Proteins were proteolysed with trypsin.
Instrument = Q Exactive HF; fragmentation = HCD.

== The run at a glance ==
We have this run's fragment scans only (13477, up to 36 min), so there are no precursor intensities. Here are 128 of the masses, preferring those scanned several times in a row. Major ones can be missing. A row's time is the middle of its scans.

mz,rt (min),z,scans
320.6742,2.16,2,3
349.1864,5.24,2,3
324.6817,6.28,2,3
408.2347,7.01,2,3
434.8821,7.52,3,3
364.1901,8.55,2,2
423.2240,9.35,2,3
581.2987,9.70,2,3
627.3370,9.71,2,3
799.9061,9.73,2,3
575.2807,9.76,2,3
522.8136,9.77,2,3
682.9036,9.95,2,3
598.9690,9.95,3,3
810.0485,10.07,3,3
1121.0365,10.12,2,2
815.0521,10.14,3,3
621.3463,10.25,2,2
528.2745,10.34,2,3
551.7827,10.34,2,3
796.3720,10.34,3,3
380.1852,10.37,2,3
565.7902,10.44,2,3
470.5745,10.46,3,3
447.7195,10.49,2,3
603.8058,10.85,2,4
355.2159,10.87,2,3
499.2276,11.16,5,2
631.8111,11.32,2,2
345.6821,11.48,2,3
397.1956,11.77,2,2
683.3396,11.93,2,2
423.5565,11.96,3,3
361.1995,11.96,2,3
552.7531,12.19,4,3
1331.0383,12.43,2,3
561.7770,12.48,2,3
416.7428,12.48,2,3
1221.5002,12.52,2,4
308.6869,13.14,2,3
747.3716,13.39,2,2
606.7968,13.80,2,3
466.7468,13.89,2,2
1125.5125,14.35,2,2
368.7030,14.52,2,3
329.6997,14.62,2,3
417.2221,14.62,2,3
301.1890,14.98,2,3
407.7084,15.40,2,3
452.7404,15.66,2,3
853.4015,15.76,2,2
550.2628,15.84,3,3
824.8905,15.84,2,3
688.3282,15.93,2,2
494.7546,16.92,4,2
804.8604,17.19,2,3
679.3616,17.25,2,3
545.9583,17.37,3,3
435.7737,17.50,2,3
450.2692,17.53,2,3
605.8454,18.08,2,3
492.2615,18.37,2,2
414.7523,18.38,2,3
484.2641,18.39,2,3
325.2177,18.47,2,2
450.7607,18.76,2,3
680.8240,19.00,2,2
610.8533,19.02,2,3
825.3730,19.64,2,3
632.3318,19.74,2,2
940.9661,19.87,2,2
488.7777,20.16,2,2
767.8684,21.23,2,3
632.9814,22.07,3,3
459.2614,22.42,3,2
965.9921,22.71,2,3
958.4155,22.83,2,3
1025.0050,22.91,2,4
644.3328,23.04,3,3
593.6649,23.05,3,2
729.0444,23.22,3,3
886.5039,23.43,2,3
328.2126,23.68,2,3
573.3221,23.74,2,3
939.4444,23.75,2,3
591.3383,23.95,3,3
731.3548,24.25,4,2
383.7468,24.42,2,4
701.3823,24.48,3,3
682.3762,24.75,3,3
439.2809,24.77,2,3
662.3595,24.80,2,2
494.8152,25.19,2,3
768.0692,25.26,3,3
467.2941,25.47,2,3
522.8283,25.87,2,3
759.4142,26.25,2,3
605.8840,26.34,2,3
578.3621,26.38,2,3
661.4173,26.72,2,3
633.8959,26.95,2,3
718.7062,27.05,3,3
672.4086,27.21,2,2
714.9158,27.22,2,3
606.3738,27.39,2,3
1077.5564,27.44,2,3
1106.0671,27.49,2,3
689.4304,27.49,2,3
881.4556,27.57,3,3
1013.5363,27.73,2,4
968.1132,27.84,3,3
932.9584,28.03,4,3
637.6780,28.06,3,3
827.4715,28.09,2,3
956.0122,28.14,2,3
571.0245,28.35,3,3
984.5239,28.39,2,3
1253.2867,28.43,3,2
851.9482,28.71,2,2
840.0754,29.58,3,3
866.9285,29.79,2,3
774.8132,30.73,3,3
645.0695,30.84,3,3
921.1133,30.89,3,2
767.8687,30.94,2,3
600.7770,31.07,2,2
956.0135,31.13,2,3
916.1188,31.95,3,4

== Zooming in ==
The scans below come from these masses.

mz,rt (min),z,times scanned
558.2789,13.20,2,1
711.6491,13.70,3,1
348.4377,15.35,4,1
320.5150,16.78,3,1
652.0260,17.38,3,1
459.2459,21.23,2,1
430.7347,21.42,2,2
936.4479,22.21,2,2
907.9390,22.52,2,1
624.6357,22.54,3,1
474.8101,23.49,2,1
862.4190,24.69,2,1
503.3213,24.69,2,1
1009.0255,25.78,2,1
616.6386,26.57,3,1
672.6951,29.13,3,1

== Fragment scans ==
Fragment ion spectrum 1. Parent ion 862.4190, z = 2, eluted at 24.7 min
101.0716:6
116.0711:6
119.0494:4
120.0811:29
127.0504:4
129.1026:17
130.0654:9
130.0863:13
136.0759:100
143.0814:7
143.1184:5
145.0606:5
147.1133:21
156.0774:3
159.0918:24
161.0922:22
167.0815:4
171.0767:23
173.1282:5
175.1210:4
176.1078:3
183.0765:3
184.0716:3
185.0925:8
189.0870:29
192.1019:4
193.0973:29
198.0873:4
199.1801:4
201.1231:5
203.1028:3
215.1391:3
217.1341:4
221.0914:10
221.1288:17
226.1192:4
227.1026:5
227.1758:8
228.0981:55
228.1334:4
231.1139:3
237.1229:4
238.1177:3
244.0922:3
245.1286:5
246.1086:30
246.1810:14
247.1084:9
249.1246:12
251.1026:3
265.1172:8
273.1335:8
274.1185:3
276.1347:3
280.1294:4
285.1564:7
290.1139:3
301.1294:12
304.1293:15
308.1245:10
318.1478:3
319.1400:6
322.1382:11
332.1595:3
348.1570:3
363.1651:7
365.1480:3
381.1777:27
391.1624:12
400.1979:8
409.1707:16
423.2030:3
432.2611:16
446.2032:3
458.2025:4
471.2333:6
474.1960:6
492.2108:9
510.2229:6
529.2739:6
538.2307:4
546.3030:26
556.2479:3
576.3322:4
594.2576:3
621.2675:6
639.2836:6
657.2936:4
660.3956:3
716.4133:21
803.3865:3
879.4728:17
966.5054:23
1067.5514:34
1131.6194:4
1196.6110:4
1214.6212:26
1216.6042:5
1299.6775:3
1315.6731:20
Peak assignments: 147.1133 (y1 +K), 246.1810 (y2 +V), 432.2611 (y3 +W), 546.3030 (y4 +N), 716.4133 (y6 +GI), 879.4728 (y7 +Y), 966.5054 (y8 +S), 1067.5514 (y9 +T), 1214.6212 (y10 +F), 1315.6731 (y11 +T), 189.0870 (b2 +TS), 246.1086 (b3 +G), 409.1707 (b4 +Y), 510.2229 (b5 +T), 657.2936 (b6 +F), 129.1026 (y1-H2O), 130.0863 (y1-NH3), 529.2739 (y4-NH3), 1196.6110 (y10-H2O), 803.3865 (y14-NH3^2+), 171.0767 (b2-H2O), 228.0981 (b3-H2O), 391.1624 (b4-H2O), 492.2108 (b5-H2O), 639.2836 (b6-H2O), 161.0922 (a2), 381.1777 (a4), 127.0504 (int SG-H2O), 145.0606 (int SG), 193.0973 (int GY-CO), 221.0914 (int GY), 221.1288 (int TF-CO), 228.1334 (int IN), 231.1139 (int TF-H2O), 237.1229 (int YT-CO), 247.1084 (int YT-H2O), 249.1246 (int TF), 251.1026 (int SY), 265.1172 (int YT), 273.1335 (int NW-CO), 285.1564 (int GIN), 290.1139 (int SGY-H2O), 301.1294 (int NW), 304.1293 (int GYT-H2O), 308.1245 (int SGY), 322.1382 (int GYT), 400.1979 (int NWV), 471.2333 (int GINW), 120.0811 (immonium F), 136.0759 (immonium Y), 159.0918 (immonium W)
Putative peptide: TSGYTFTSYGINWVK, 0.99

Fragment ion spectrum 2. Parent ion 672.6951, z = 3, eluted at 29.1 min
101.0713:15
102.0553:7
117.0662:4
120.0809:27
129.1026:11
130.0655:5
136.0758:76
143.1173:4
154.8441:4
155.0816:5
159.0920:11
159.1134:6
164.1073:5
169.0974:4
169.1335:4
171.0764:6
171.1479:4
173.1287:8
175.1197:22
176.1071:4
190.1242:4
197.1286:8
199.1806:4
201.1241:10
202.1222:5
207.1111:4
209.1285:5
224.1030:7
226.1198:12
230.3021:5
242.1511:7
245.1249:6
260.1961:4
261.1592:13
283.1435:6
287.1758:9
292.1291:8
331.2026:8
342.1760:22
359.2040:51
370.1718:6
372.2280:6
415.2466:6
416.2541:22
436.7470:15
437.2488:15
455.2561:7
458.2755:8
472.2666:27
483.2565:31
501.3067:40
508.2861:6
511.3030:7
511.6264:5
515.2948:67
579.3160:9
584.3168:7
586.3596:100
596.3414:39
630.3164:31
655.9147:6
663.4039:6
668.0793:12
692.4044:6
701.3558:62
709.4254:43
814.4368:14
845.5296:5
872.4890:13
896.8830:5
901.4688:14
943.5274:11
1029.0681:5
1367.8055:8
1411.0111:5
Peak assignments: 175.1197 (y1 +R), 359.2040 (y3 +PS), 458.2755 (y4 +V), 515.2948 (y5 +G), 630.3164 (y6 +D), 701.3558 (y7 +A), 814.4368 (y8 +L), 901.4688 (y9 +S), 370.1718 (b3 +(+57.02)-SPQ), 483.2565 (b4 +L), 596.3414 (b5 +L), 709.4254 (b6 +I), 872.4890 (b7 +Y), 943.5274 (b8 +A), 245.1249 (y2-NH3), 224.1030 (b2-H2O), 579.3160 (b5-NH3), 692.4044 (b6-NH3), 117.0662 (a1), 342.1760 (a3), 169.1335 (int VP-CO), 173.1287 (int SL-CO), 197.1286 (int VP), 201.1241 (int SL), 226.1198 (int PQ), 242.1511 (int QL), 101.0713 (immonium Q), 136.0758 (immonium Y)
Putative peptide: (+57.02)-SPQLLIYAATSLADGVPSR, 0.75

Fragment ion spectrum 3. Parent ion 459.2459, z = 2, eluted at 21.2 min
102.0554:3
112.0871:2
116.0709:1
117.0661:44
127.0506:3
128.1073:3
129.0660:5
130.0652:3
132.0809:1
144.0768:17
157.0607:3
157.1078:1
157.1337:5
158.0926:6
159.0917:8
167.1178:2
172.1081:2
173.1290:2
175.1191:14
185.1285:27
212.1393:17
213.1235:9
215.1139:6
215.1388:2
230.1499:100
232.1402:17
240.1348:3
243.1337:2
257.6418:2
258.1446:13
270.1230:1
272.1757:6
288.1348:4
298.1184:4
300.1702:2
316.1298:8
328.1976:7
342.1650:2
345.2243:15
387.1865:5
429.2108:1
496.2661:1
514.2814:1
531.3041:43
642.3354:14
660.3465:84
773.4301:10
Peak assignments: 175.1191 (y1 +R), 232.1402 (y2 +G), 345.2243 (y3 +I), 531.3041 (y4 +W), 660.3465 (y5 +E), 773.4301 (y6 +L), 258.1446 (b2 +(+57.02)-SL), 387.1865 (b3 +E), 157.1078 (y1-H2O), 158.0926 (y1-NH3), 215.1139 (y2-NH3), 328.1976 (y3-NH3), 514.2814 (y4-NH3), 257.6418 (y4-NH3^2+), 642.3354 (y5-H2O), 240.1348 (b2-H2O), 117.0661 (a1), 230.1499 (a2), 215.1388 (int LE-CO), 243.1337 (int LE), 272.1757 (int WI-CO), 288.1348 (int EW-CO), 298.1184 (int EW-H2O), 300.1702 (int WI), 316.1298 (int EW), 429.2108 (int LEW), 102.0554 (immonium E), 112.0871 (immonium R-NH3), 159.0917 (immonium W)
Putative peptide: (+57.02)-SLEWIGR, 0.85

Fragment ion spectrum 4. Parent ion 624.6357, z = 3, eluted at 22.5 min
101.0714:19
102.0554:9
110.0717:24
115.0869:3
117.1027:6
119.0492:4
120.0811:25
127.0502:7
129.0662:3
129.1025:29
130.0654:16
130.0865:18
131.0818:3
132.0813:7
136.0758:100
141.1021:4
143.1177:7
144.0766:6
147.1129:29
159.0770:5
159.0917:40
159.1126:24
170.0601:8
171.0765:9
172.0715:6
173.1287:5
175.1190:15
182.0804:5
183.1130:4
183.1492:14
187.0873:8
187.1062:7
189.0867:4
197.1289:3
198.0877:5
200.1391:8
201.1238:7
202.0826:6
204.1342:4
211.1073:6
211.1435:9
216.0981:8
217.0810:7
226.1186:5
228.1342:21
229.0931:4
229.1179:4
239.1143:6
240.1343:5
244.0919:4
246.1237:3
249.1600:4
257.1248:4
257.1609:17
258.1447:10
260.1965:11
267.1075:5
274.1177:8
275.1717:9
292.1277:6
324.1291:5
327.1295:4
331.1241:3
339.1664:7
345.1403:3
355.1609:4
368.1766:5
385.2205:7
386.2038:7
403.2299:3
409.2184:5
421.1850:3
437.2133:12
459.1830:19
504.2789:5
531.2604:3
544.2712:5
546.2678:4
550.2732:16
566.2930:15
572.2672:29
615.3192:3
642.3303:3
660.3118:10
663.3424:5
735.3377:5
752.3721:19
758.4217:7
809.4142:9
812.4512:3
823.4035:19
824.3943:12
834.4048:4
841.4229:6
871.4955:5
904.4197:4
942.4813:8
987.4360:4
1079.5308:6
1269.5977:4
Peak assignments: 147.1129 (y1 +K), 275.1717 (y2 +Q), 403.2299 (y3 +Q), 566.2930 (y4 +Y), 752.3721 (y5 +W), 823.4035 (y6 +A), 129.0662 (b1 +(+57.02)-A), 216.0981 (b2 +S), 345.1403 (b3 +E), 459.1830 (b4 +N), 572.2672 (b5 +I), 735.3377 (b6 +Y), 129.1025 (y1-H2O), 130.0865 (y1-NH3), 257.1609 (y2-H2O), 258.1447 (y2-NH3), 385.2205 (y3-H2O), 386.2038 (y3-NH3), 368.1766 (y5-NH3^2+), 198.0877 (b2-H2O), 327.1295 (b3-H2O), 101.0714 (a1), 544.2712 (a5), 331.1241 (int SEN), 421.1850 (int AWY), 102.0554 (immonium E), 136.0758 (immonium Y), 159.0917 (immonium W)
Putative peptide: (+57.02)-ASENIYSNLAWYQQK, 0.90

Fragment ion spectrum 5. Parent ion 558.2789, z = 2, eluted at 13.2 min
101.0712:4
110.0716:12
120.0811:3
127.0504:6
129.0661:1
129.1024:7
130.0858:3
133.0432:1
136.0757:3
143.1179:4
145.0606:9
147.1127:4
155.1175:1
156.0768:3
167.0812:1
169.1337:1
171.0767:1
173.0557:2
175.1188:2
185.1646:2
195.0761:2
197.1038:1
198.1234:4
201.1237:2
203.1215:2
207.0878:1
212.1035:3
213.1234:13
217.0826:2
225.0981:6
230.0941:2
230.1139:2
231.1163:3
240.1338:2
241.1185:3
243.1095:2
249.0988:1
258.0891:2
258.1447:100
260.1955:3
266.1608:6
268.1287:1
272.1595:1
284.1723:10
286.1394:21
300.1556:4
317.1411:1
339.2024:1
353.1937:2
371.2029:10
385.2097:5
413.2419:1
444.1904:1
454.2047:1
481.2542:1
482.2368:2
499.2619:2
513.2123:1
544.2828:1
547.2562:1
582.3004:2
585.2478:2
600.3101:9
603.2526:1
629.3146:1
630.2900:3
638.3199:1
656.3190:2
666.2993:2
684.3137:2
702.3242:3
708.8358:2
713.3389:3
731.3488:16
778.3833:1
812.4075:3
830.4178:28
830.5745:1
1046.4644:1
Peak assignments: 147.1127 (y1 +K), 284.1723 (y2 +H), 371.2029 (y3 +S), 499.2619 (y4 +Q), 600.3101 (y5 +T), 731.3488 (y6 +M), 830.4178 (y7 +V), 173.0557 (b2 +GD), 286.1394 (b3 +I), 385.2097 (b4 +V), 129.1024 (y1-H2O), 130.0858 (y1-NH3), 266.1608 (y2-H2O), 353.1937 (y3-H2O), 481.2542 (y4-H2O), 482.2368 (y4-NH3), 582.3004 (y5-H2O), 713.3389 (y6-H2O), 812.4075 (y7-H2O), 268.1287 (b3-H2O), 145.0606 (a2), 258.1447 (a3), 197.1038 (int SH-CO), 203.1215 (int VM-CO), 207.0878 (int SH-H2O), 212.1035 (int TQ-H2O), 225.0981 (int SH), 230.1139 (int TQ), 231.1163 (int VM), 454.2047 (int TQSH), 101.0712 (immonium Q), 110.0716 (immonium H)
Putative peptide: GDIVMTQSHK, 0.99

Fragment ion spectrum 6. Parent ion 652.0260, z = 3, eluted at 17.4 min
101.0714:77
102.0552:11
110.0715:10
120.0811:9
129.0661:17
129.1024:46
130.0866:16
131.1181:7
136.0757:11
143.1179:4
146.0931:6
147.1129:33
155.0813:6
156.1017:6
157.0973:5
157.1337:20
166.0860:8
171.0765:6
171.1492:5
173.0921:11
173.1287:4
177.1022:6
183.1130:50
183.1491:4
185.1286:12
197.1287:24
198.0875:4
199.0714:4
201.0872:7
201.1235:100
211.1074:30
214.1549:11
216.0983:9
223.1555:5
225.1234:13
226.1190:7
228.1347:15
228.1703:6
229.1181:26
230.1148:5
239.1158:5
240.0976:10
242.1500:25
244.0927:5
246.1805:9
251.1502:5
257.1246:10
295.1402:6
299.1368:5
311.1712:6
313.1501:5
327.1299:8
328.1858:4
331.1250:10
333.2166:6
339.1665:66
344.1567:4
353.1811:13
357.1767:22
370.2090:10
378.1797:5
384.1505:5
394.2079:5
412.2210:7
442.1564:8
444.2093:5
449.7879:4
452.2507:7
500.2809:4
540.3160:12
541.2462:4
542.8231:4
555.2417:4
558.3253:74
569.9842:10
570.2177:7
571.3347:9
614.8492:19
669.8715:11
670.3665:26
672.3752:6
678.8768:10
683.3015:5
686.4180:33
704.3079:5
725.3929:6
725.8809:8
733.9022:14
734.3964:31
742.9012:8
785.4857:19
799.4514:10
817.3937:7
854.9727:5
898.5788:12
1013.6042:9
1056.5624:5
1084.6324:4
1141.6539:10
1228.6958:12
Peak assignments: 147.1129 (y1 +K), 246.1805 (y2 +V), 333.2166 (y3 +S), 558.3253 (y6 +PGA), 686.4180 (y7 +K), 785.4857 (y8 +V), 898.5788 (y9 +L), 449.7879 (y9^2+), 1013.6042 (y10 +D), 1084.6324 (y11 +A), 542.8231 (y11^2+), 1141.6539 (y12 +G), 571.3347 (y12^2+), 1228.6958 (y13 +S), 614.8492 (y13^2+), 678.8768 (y14^2+ +Q), 742.9012 (y15^2+ +Q), 799.4514 (y16^2+ +L), 229.1181 (b2 +EV), 357.1767 (b3 +Q), 129.1024 (y1-H2O), 130.0866 (y1-NH3), 228.1703 (y2-H2O), 540.3160 (y6-H2O), 669.8715 (y14-H2O^2+), 670.3665 (y14-NH3^2+), 733.9022 (y15-H2O^2+), 734.3964 (y15-NH3^2+), 854.9727 (y17-NH3^2+), 211.1074 (b2-H2O), 339.1665 (b3-H2O), 452.2507 (b4-H2O), 102.0552 (a1), 201.1235 (a2), 129.0661 (int GA), 155.0813 (int PG), 198.0875 (int QS-H2O), 214.1549 (int QL-CO), 216.0983 (int QS), 226.1190 (int PGA), 228.1347 (int VQ), 242.1500 (int QL), 244.0927 (int GAD), 257.1246 (int QQ), 313.1501 (int PGAS), 328.1858 (int DLV), 331.1250 (int SGAD), 344.1567 (int QQS), 370.2090 (int QLQ), 412.2210 (int PGASV), 101.0714 (immonium Q)
Putative peptide: EVQLQQSGADLVKPGASVK, 0.75

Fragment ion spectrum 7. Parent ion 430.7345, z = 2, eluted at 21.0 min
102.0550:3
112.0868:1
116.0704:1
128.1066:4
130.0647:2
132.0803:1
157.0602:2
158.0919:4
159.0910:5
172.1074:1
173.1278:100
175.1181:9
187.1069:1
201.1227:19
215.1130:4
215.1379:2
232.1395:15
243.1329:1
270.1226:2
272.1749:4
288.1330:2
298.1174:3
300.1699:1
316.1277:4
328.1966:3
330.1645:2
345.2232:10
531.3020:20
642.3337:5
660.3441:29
Relative to scan 3, the neutral mass is about 57.02 Da lighter. The peaks in common include scan 3's y1, y2, y3, y4 and y5. Moved by the same mass: scan 3's b2 to 201.1227, b3 to 330.1645.
Peak assignments: 175.1181 (y1 +R), 232.1395 (y2 +G), 345.2232 (y3 +I), 531.3020 (y4 +W), 660.3441 (y5 +E), 201.1227 (b2 +SL), 330.1645 (b3 +E), 158.0919 (y1-NH3), 215.1130 (y2-NH3), 328.1966 (y3-NH3), 642.3337 (y5-H2O), 173.1278 (a2), 215.1379 (int LE-CO), 243.1329 (int LE), 272.1749 (int WI-CO), 288.1330 (int EW-CO), 298.1174 (int EW-H2O), 300.1699 (int WI), 316.1277 (int EW), 102.0550 (immonium E), 112.0868 (immonium R-NH3), 159.0910 (immonium W)
Putative peptide: SLEWIGR, 0.99

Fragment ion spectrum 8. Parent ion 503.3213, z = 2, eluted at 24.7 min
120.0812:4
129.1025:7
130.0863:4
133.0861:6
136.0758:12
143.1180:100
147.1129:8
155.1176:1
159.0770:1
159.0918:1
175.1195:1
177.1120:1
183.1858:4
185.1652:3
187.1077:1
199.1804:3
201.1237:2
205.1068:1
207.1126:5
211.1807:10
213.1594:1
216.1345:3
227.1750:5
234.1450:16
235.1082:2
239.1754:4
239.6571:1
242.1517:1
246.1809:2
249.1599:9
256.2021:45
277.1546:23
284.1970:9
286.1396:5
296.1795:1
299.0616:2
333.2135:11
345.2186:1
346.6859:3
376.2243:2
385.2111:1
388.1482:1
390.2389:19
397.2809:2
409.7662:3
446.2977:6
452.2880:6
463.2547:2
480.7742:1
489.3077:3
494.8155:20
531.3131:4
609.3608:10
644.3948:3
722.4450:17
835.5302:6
Peak assignments: 147.1129 (y1 +K), 234.1450 (y2 +S), 333.2135 (y3 +V), 446.2977 (y4 +L), 609.3608 (y5 +Y), 722.4450 (y6 +I), 835.5302 (y7 +L), 284.1970 (b2 +(+57.02)-LL), 397.2809 (b3 +I), 129.1025 (y1-H2O), 130.0863 (y1-NH3), 216.1345 (y2-H2O), 296.1795 (y5-H2O^2+), 143.1180 (a1), 256.2021 (a2), 185.1652 (int LV-CO), 187.1077 (int VS), 199.1804 (int LI-CO), 213.1594 (int LV), 227.1750 (int LI), 249.1599 (int IY-CO), 277.1546 (int IY), 376.2243 (int YLV), 390.2389 (int LIY), 463.2547 (int YLVS), 489.3077 (int IYLV), 136.0758 (immonium Y)
Putative peptide: (+57.02)-LLIYLVSK, 0.90

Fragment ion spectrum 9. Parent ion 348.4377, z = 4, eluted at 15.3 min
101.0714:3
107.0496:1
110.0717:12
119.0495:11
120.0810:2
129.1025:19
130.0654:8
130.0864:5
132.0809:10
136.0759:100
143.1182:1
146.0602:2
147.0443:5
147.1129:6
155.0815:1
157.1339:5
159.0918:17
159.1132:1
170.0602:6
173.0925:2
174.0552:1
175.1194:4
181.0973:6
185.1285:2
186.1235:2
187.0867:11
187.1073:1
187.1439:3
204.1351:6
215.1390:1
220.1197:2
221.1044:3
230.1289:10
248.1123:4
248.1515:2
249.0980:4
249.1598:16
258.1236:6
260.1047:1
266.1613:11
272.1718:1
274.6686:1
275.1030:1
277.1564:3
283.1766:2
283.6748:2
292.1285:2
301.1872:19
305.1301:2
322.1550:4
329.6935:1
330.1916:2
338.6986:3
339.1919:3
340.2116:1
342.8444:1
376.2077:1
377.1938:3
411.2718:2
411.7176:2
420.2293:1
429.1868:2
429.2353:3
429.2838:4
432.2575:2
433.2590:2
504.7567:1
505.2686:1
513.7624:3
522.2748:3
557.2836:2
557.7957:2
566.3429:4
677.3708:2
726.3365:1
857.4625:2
Peak assignments: 147.1129 (y1 +K), 204.1351 (y2 +G), 301.1872 (y3 +P), 429.2838 (y4 +K), 566.3429 (y5 +H), 283.6748 (y5^2+), 857.4625 (y7 +YQ), 429.2353 (y7^2+), 522.2748 (y8^2+ +W), 557.7957 (y9^2+ +A), 277.1564 (b2 +YI), 129.1025 (y1-H2O), 130.0864 (y1-NH3), 186.1235 (y2-H2O), 187.1073 (y2-NH3), 283.1766 (y3-H2O), 411.2718 (y4-H2O), 677.3708 (y6-NH3), 339.1919 (y6-NH3^2+), 513.7624 (y8-NH3^2+), 249.1598 (a2), 155.0815 (int PG), 157.1339 (int IA-CO), 185.1285 (int IA), 230.1289 (int AW-CO), 258.1236 (int AW), 266.1613 (int HK), 292.1285 (int YQ), 429.1868 (int YQH), 557.2836 (int YQHK), 101.0714 (immonium Q), 110.0717 (immonium H), 136.0759 (immonium Y), 159.0918 (immonium W)
Putative peptide: YIAWYQHKPGK, 0.99

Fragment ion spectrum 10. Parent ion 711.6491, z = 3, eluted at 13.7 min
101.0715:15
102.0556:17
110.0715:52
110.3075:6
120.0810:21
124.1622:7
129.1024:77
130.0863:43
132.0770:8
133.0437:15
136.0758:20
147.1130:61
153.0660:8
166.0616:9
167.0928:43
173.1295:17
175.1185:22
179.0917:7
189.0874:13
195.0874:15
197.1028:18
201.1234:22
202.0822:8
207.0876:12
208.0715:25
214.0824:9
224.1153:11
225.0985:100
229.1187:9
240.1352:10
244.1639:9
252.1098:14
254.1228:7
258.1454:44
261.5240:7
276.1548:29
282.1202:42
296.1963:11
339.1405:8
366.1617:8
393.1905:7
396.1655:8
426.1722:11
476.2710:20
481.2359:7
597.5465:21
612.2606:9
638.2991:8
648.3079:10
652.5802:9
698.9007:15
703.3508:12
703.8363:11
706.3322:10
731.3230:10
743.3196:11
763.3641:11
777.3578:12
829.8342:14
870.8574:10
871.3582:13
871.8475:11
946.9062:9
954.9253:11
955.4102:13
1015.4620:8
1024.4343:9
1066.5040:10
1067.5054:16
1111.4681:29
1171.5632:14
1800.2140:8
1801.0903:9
Peak assignments: none
Putative peptide: not identified

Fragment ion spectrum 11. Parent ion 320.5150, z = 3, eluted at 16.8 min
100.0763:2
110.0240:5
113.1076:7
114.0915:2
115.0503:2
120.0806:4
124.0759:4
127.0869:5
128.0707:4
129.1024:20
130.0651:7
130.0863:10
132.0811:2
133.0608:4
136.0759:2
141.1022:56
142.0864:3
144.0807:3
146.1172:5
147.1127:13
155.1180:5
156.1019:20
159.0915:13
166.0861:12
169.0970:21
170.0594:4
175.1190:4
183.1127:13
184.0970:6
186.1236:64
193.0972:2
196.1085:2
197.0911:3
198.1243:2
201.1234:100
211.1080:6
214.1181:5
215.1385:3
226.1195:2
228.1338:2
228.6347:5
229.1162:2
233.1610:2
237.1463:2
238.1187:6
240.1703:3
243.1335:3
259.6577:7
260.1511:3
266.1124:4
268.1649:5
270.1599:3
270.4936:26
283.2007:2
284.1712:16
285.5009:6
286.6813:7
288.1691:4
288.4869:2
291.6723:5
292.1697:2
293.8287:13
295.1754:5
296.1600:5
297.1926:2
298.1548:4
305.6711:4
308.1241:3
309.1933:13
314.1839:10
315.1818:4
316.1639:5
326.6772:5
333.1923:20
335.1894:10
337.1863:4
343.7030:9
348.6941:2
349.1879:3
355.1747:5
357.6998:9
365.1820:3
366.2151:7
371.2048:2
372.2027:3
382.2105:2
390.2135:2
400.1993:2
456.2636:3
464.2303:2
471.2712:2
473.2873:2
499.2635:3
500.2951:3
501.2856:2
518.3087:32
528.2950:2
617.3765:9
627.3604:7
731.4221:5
Peak assignments: 147.1127 (y1 +K), 333.1923 (y2 +W), 518.3087 (y3 +K(+57.02)), 259.6577 (y3^2+), 617.3765 (y4 +V), 309.1933 (y4^2+), 731.4221 (y5 +N), 366.2151 (y5^2+), 229.1162 (b2 +DI), 129.1024 (y1-H2O), 130.0863 (y1-NH3), 315.1818 (y2-H2O), 316.1639 (y2-NH3), 500.2951 (y3-H2O), 501.2856 (y3-NH3), 357.6998 (y5-NH3^2+), 211.1080 (b2-H2O), 201.1234 (a2), 471.2712 (int VK(+57.02)W), 159.0915 (immonium W)
Putative peptide: DINVK(+57.02)WK, 0.75

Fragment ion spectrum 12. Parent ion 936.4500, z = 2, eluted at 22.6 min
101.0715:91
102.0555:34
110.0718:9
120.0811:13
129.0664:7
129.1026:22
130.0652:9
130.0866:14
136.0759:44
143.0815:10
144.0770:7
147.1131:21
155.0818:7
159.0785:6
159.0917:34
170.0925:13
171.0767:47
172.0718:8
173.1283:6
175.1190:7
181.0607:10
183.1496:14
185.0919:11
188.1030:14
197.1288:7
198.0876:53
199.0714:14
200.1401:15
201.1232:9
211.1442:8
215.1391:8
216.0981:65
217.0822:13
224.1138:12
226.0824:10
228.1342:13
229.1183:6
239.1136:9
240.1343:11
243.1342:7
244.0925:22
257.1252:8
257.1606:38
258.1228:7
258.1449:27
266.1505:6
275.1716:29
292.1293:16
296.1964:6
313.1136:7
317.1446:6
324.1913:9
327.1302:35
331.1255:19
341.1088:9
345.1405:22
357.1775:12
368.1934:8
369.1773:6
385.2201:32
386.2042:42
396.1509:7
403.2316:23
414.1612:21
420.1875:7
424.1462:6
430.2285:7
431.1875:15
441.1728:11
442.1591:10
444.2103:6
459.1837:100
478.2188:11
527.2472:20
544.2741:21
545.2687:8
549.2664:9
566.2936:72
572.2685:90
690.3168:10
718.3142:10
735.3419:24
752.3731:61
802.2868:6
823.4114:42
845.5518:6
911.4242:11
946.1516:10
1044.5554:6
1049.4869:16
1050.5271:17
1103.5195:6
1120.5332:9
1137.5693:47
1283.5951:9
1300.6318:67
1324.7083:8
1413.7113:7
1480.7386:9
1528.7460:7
Same neutral mass as scan 4, in a different charge state and at about the same time. Recurring here: scan 4's b4, b5, y1, y2, y3, y4, y5 and y6.
Peak assignments: 147.1131 (y1 +K), 275.1716 (y2 +Q), 403.2316 (y3 +Q), 566.2936 (y4 +Y), 752.3731 (y5 +W), 823.4114 (y6 +A), 1137.5693 (y9 +SNL), 1300.6318 (y10 +Y), 1413.7113 (y11 +I), 129.0664 (b1 +(+57.02)-A), 216.0981 (b2 +S), 345.1405 (b3 +E), 459.1837 (b4 +N), 572.2685 (b5 +I), 1049.4869 (b9), 1120.5332 (b10 +A), 129.1026 (y1-H2O), 130.0866 (y1-NH3), 257.1606 (y2-H2O), 258.1449 (y2-NH3), 385.2201 (y3-H2O), 386.2042 (y3-NH3), 549.2664 (y4-NH3), 1283.5951 (y10-NH3), 198.0876 (b2-H2O), 327.1302 (b3-H2O), 441.1728 (b4-H2O), 442.1591 (b4-NH3), 101.0715 (a1), 188.1030 (a2), 317.1446 (a3), 431.1875 (a4), 544.2741 (a5), 199.0714 (int SE-H2O), 200.1401 (int NI-CO), 217.0822 (int SE), 226.0824 (int EN-H2O), 228.1342 (int NI), 244.0925 (int EN), 257.1252 (int QQ), 258.1228 (int AW), 292.1293 (int YQ), 313.1136 (int SEN-H2O), 331.1255 (int SEN), 357.1775 (int ENI), 420.1875 (int YQQ), 444.2103 (int SENI), 102.0555 (immonium E), 136.0759 (immonium Y), 159.0917 (immonium W)
Putative peptide: (+57.02)-ASENIYSNLAWYQQK, 0.85

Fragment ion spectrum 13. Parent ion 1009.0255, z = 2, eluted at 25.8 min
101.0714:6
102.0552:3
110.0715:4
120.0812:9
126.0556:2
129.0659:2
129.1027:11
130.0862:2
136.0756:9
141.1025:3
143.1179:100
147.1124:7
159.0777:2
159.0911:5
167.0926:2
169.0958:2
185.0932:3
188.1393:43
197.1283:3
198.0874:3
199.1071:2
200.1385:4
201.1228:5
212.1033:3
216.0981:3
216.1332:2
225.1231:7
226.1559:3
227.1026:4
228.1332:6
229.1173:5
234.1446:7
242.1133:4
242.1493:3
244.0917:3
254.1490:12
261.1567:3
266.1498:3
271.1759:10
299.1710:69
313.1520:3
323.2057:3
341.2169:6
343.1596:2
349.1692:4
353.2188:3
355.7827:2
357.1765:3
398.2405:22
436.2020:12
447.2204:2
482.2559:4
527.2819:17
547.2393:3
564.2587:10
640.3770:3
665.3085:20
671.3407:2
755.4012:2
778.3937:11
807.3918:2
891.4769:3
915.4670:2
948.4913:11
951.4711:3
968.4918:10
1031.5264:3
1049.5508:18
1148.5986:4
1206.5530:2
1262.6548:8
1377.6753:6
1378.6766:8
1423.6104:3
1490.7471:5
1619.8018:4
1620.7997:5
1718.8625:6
Peak assignments: 147.1124 (y1 +K), 234.1446 (y2 +S), 349.1692 (y3 +D), 436.2020 (y4 +S), 564.2587 (y5 +Q), 665.3085 (y6 +T), 778.3937 (y7 +L), 891.4769 (y8 +L), 948.4913 (y9 +G), 1049.5508 (y10 +T), 1148.5986 (y11 +V), 1262.6548 (y12 +N), 1377.6753 (y13 +D), 1490.7471 (y14 +L), 1619.8018 (y15 +E), 1718.8625 (y16 +V), 299.1710 (b2 +(+57.02)-LQ), 398.2405 (b3 +V), 527.2819 (b4 +E), 640.3770 (b5 +L), 755.4012 (b6 +D), 968.4918 (b8 +NV), 129.1027 (y1-H2O), 130.0862 (y1-NH3), 216.1332 (y2-H2O), 547.2393 (y5-NH3), 1031.5264 (y10-H2O), 915.4670 (y17-NH3^2+), 951.4711 (b8-NH3), 143.1179 (a1), 271.1759 (a2), 159.0777 (int TG), 198.0874 (int QS-H2O), 200.1385 (int QV-CO), 201.1228 (int VT), 216.0981 (int QS), 228.1332 (int QV), 229.1173 (int VE), 343.1596 (int LDN), 357.1765 (int QVE), 101.0714 (immonium Q), 102.0552 (immonium E), 1378.6766 (y13 isotope), 1620.7997 (y15 isotope)
Putative peptide: (+57.02)-LQVELDNVTGLLTQSDSK, 0.70

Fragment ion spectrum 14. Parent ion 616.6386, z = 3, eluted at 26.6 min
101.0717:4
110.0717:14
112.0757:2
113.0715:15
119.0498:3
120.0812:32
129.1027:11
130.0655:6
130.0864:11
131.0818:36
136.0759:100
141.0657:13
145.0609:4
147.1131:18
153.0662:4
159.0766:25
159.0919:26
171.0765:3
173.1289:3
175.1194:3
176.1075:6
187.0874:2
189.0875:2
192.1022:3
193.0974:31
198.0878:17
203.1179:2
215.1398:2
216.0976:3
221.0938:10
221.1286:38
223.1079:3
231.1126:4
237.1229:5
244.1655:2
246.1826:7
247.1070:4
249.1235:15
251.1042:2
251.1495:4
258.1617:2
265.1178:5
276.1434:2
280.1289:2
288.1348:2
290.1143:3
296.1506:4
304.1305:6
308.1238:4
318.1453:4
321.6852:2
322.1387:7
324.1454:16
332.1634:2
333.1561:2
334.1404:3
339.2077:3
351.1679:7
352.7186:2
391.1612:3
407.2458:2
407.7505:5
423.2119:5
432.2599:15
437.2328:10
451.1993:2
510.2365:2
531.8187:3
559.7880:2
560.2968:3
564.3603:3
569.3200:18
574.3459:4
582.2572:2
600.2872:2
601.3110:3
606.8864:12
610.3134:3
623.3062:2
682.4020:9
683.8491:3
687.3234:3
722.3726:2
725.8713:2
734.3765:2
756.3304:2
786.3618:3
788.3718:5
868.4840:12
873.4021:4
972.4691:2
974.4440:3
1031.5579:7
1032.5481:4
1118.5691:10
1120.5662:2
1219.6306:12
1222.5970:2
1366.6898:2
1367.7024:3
Peak assignments: 147.1131 (y1 +K), 246.1826 (y2 +V), 432.2599 (y3 +W), 569.3200 (y4 +H), 682.4020 (y5 +I), 868.4840 (y6 +W), 1120.5662 (y8 +DH), 159.0766 (b2 +AS), 216.0976 (b3 +G), 129.1027 (y1-H2O), 130.0864 (y1-NH3), 141.0657 (b2-H2O), 198.0878 (b3-H2O), 131.0818 (a2), 145.0609 (int SG), 193.0974 (int GY-CO), 221.0938 (int GY), 221.1286 (int TF-CO), 231.1126 (int TF-H2O), 237.1229 (int YT-CO), 247.1070 (int YT-H2O), 249.1235 (int TF), 251.1495 (int IH), 265.1178 (int YT), 290.1143 (int SGY-H2O), 296.1506 (int HW-CO), 304.1305 (int GYT-H2O), 308.1238 (int SGY), 322.1387 (int GYT), 324.1454 (int HW), 423.2119 (int HWV), 437.2328 (int HWI), 623.3062 (int WIHW), 110.0717 (immonium H), 120.0812 (immonium F), 136.0759 (immonium Y), 159.0919 (immonium W)
Putative peptide: ASGYTFTDHWIHWVK, 0.90

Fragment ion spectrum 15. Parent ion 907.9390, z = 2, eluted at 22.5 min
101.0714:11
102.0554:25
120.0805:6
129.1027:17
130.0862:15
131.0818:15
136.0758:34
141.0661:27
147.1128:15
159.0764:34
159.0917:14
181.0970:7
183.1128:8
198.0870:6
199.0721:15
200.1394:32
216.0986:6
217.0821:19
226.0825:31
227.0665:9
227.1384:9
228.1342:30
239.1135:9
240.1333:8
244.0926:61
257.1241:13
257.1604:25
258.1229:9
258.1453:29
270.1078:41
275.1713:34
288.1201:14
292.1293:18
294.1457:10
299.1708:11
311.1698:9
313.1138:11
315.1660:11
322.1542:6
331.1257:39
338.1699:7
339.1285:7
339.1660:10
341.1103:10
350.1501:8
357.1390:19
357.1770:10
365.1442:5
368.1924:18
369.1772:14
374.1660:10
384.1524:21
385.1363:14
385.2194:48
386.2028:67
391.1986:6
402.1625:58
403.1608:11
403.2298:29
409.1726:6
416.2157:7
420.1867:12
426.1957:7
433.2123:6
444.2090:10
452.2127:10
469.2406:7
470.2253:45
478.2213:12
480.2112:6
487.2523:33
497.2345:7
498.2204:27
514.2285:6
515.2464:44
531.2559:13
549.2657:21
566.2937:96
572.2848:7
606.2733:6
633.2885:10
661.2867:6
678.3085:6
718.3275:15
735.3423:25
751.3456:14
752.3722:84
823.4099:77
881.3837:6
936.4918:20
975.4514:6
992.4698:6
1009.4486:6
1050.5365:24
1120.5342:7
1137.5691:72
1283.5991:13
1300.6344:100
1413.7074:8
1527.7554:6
Relative to scan 4, this peptide measures about 57.02 Da lighter. Shared peaks include that scan's y1, y2, y3, y4, y5 and y6. Shifted by that mass: that scan's b2 to 159.0764, b3 to 288.1201, b4 to 402.1625, b5 to 515.2464, b6 to 678.3085.
Peak assignments: 147.1128 (y1 +K), 275.1713 (y2 +Q), 403.2298 (y3 +Q), 566.2937 (y4 +Y), 752.3722 (y5 +W), 823.4099 (y6 +A), 936.4918 (y7 +L), 1050.5365 (y8 +N), 1137.5691 (y9 +S), 1300.6344 (y10 +Y), 1413.7074 (y11 +I), 1527.7554 (y12 +N), 159.0764 (b2 +AS), 288.1201 (b3 +E), 402.1625 (b4 +N), 515.2464 (b5 +I), 678.3085 (b6 +Y), 992.4698 (b9 +SNL), 129.1027 (y1-H2O), 130.0862 (y1-NH3), 257.1604 (y2-H2O), 258.1453 (y2-NH3), 385.2194 (y3-H2O), 386.2028 (y3-NH3), 549.2657 (y4-NH3), 735.3423 (y5-NH3), 1120.5342 (y9-NH3), 1283.5991 (y10-NH3), 141.0661 (b2-H2O), 270.1078 (b3-H2O), 384.1524 (b4-H2O), 385.1363 (b4-NH3), 497.2345 (b5-H2O), 498.2204 (b5-NH3), 661.2867 (b6-NH3), 131.0818 (a2), 374.1660 (a4), 487.2523 (a5), 199.0721 (int SE-H2O), 200.1394 (int NI-CO), 216.0986 (int EN-CO), 217.0821 (int SE), 226.0825 (int EN-H2O), 228.1342 (int NI), 244.0926 (int EN), 257.1241 (int QQ), 258.1229 (int AW), 292.1293 (int YQ), 299.1708 (int NLA), 313.1138 (int SEN-H2O), 315.1660 (int SNL), 322.1542 (int WY-CO), 331.1257 (int SEN), 339.1660 (int ENI-H2O), 350.1501 (int WY), 357.1770 (int ENI), 365.1442 (int YSN), 391.1986 (int NIY), 420.1867 (int YQQ), 444.2090 (int SENI), 101.0714 (immonium Q), 102.0554 (immonium E), 136.0758 (immonium Y), 159.0917 (immonium W)
Putative peptide: ASENIYSNLAWYQQK, 0.99

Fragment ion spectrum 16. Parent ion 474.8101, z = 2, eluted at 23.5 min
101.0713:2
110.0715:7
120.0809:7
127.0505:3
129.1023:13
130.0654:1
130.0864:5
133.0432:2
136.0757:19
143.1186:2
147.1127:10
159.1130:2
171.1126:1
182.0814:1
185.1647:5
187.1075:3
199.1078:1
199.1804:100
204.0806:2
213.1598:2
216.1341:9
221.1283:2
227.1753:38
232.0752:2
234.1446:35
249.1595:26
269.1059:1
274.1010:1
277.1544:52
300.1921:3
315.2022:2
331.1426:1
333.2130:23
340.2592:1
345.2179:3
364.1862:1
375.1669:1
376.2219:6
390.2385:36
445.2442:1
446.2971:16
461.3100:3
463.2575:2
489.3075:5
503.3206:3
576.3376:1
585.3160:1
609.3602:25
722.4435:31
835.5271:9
Relative to scan 8, this peptide measures about 57.02 Da lighter. The peaks in common include scan 8's y1, y2, y3, y4, y5, y6 and y7. Shifted by that mass: that scan's b2 to 227.1753, b3 to 340.2592.
Peak assignments: 147.1127 (y1 +K), 234.1446 (y2 +S), 333.2130 (y3 +V), 446.2971 (y4 +L), 609.3602 (y5 +Y), 722.4435 (y6 +I), 835.5271 (y7 +L), 227.1753 (b2 +LL), 340.2592 (b3 +I), 503.3206 (b4 +Y), 129.1023 (y1-H2O), 130.0864 (y1-NH3), 216.1341 (y2-H2O), 315.2022 (y3-H2O), 199.1804 (a2), 159.1130 (int VS-CO), 185.1647 (int LV-CO), 187.1075 (int VS), 213.1598 (int LV), 249.1595 (int IY-CO), 277.1544 (int IY), 300.1921 (int LVS), 376.2219 (int YLV), 390.2385 (int LIY), 463.2575 (int YLVS), 489.3075 (int IYLV), 136.0757 (immonium Y)
Putative peptide: LLIYLVSK, 0.99

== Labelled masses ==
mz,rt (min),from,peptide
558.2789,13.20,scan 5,GDIVMTQSHK
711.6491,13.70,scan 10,not assigned
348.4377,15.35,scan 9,YIAWYQHKPGK
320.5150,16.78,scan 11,DINVK(+57.02)WK (uncertain)
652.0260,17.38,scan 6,EVQLQQSGADLVKPGASVK (uncertain)
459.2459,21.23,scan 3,(+57.02)-SLEWIGR
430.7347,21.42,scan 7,SLEWIGR
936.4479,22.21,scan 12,(+57.02)-ASENIYSNLAWYQQK
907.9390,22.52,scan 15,ASENIYSNLAWYQQK
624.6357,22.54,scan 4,(+57.02)-ASENIYSNLAWYQQK
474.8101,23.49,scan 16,LLIYLVSK
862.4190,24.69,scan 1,TSGYTFTSYGINWVK
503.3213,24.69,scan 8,(+57.02)-LLIYLVSK
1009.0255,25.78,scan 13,(+57.02)-LQVELDNVTGLLTQSDSK (uncertain)
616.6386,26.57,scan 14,ASGYTFTDHWIHWVK
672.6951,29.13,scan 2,(+57.02)-SPQLLIYAATSLADGVPSR (uncertain)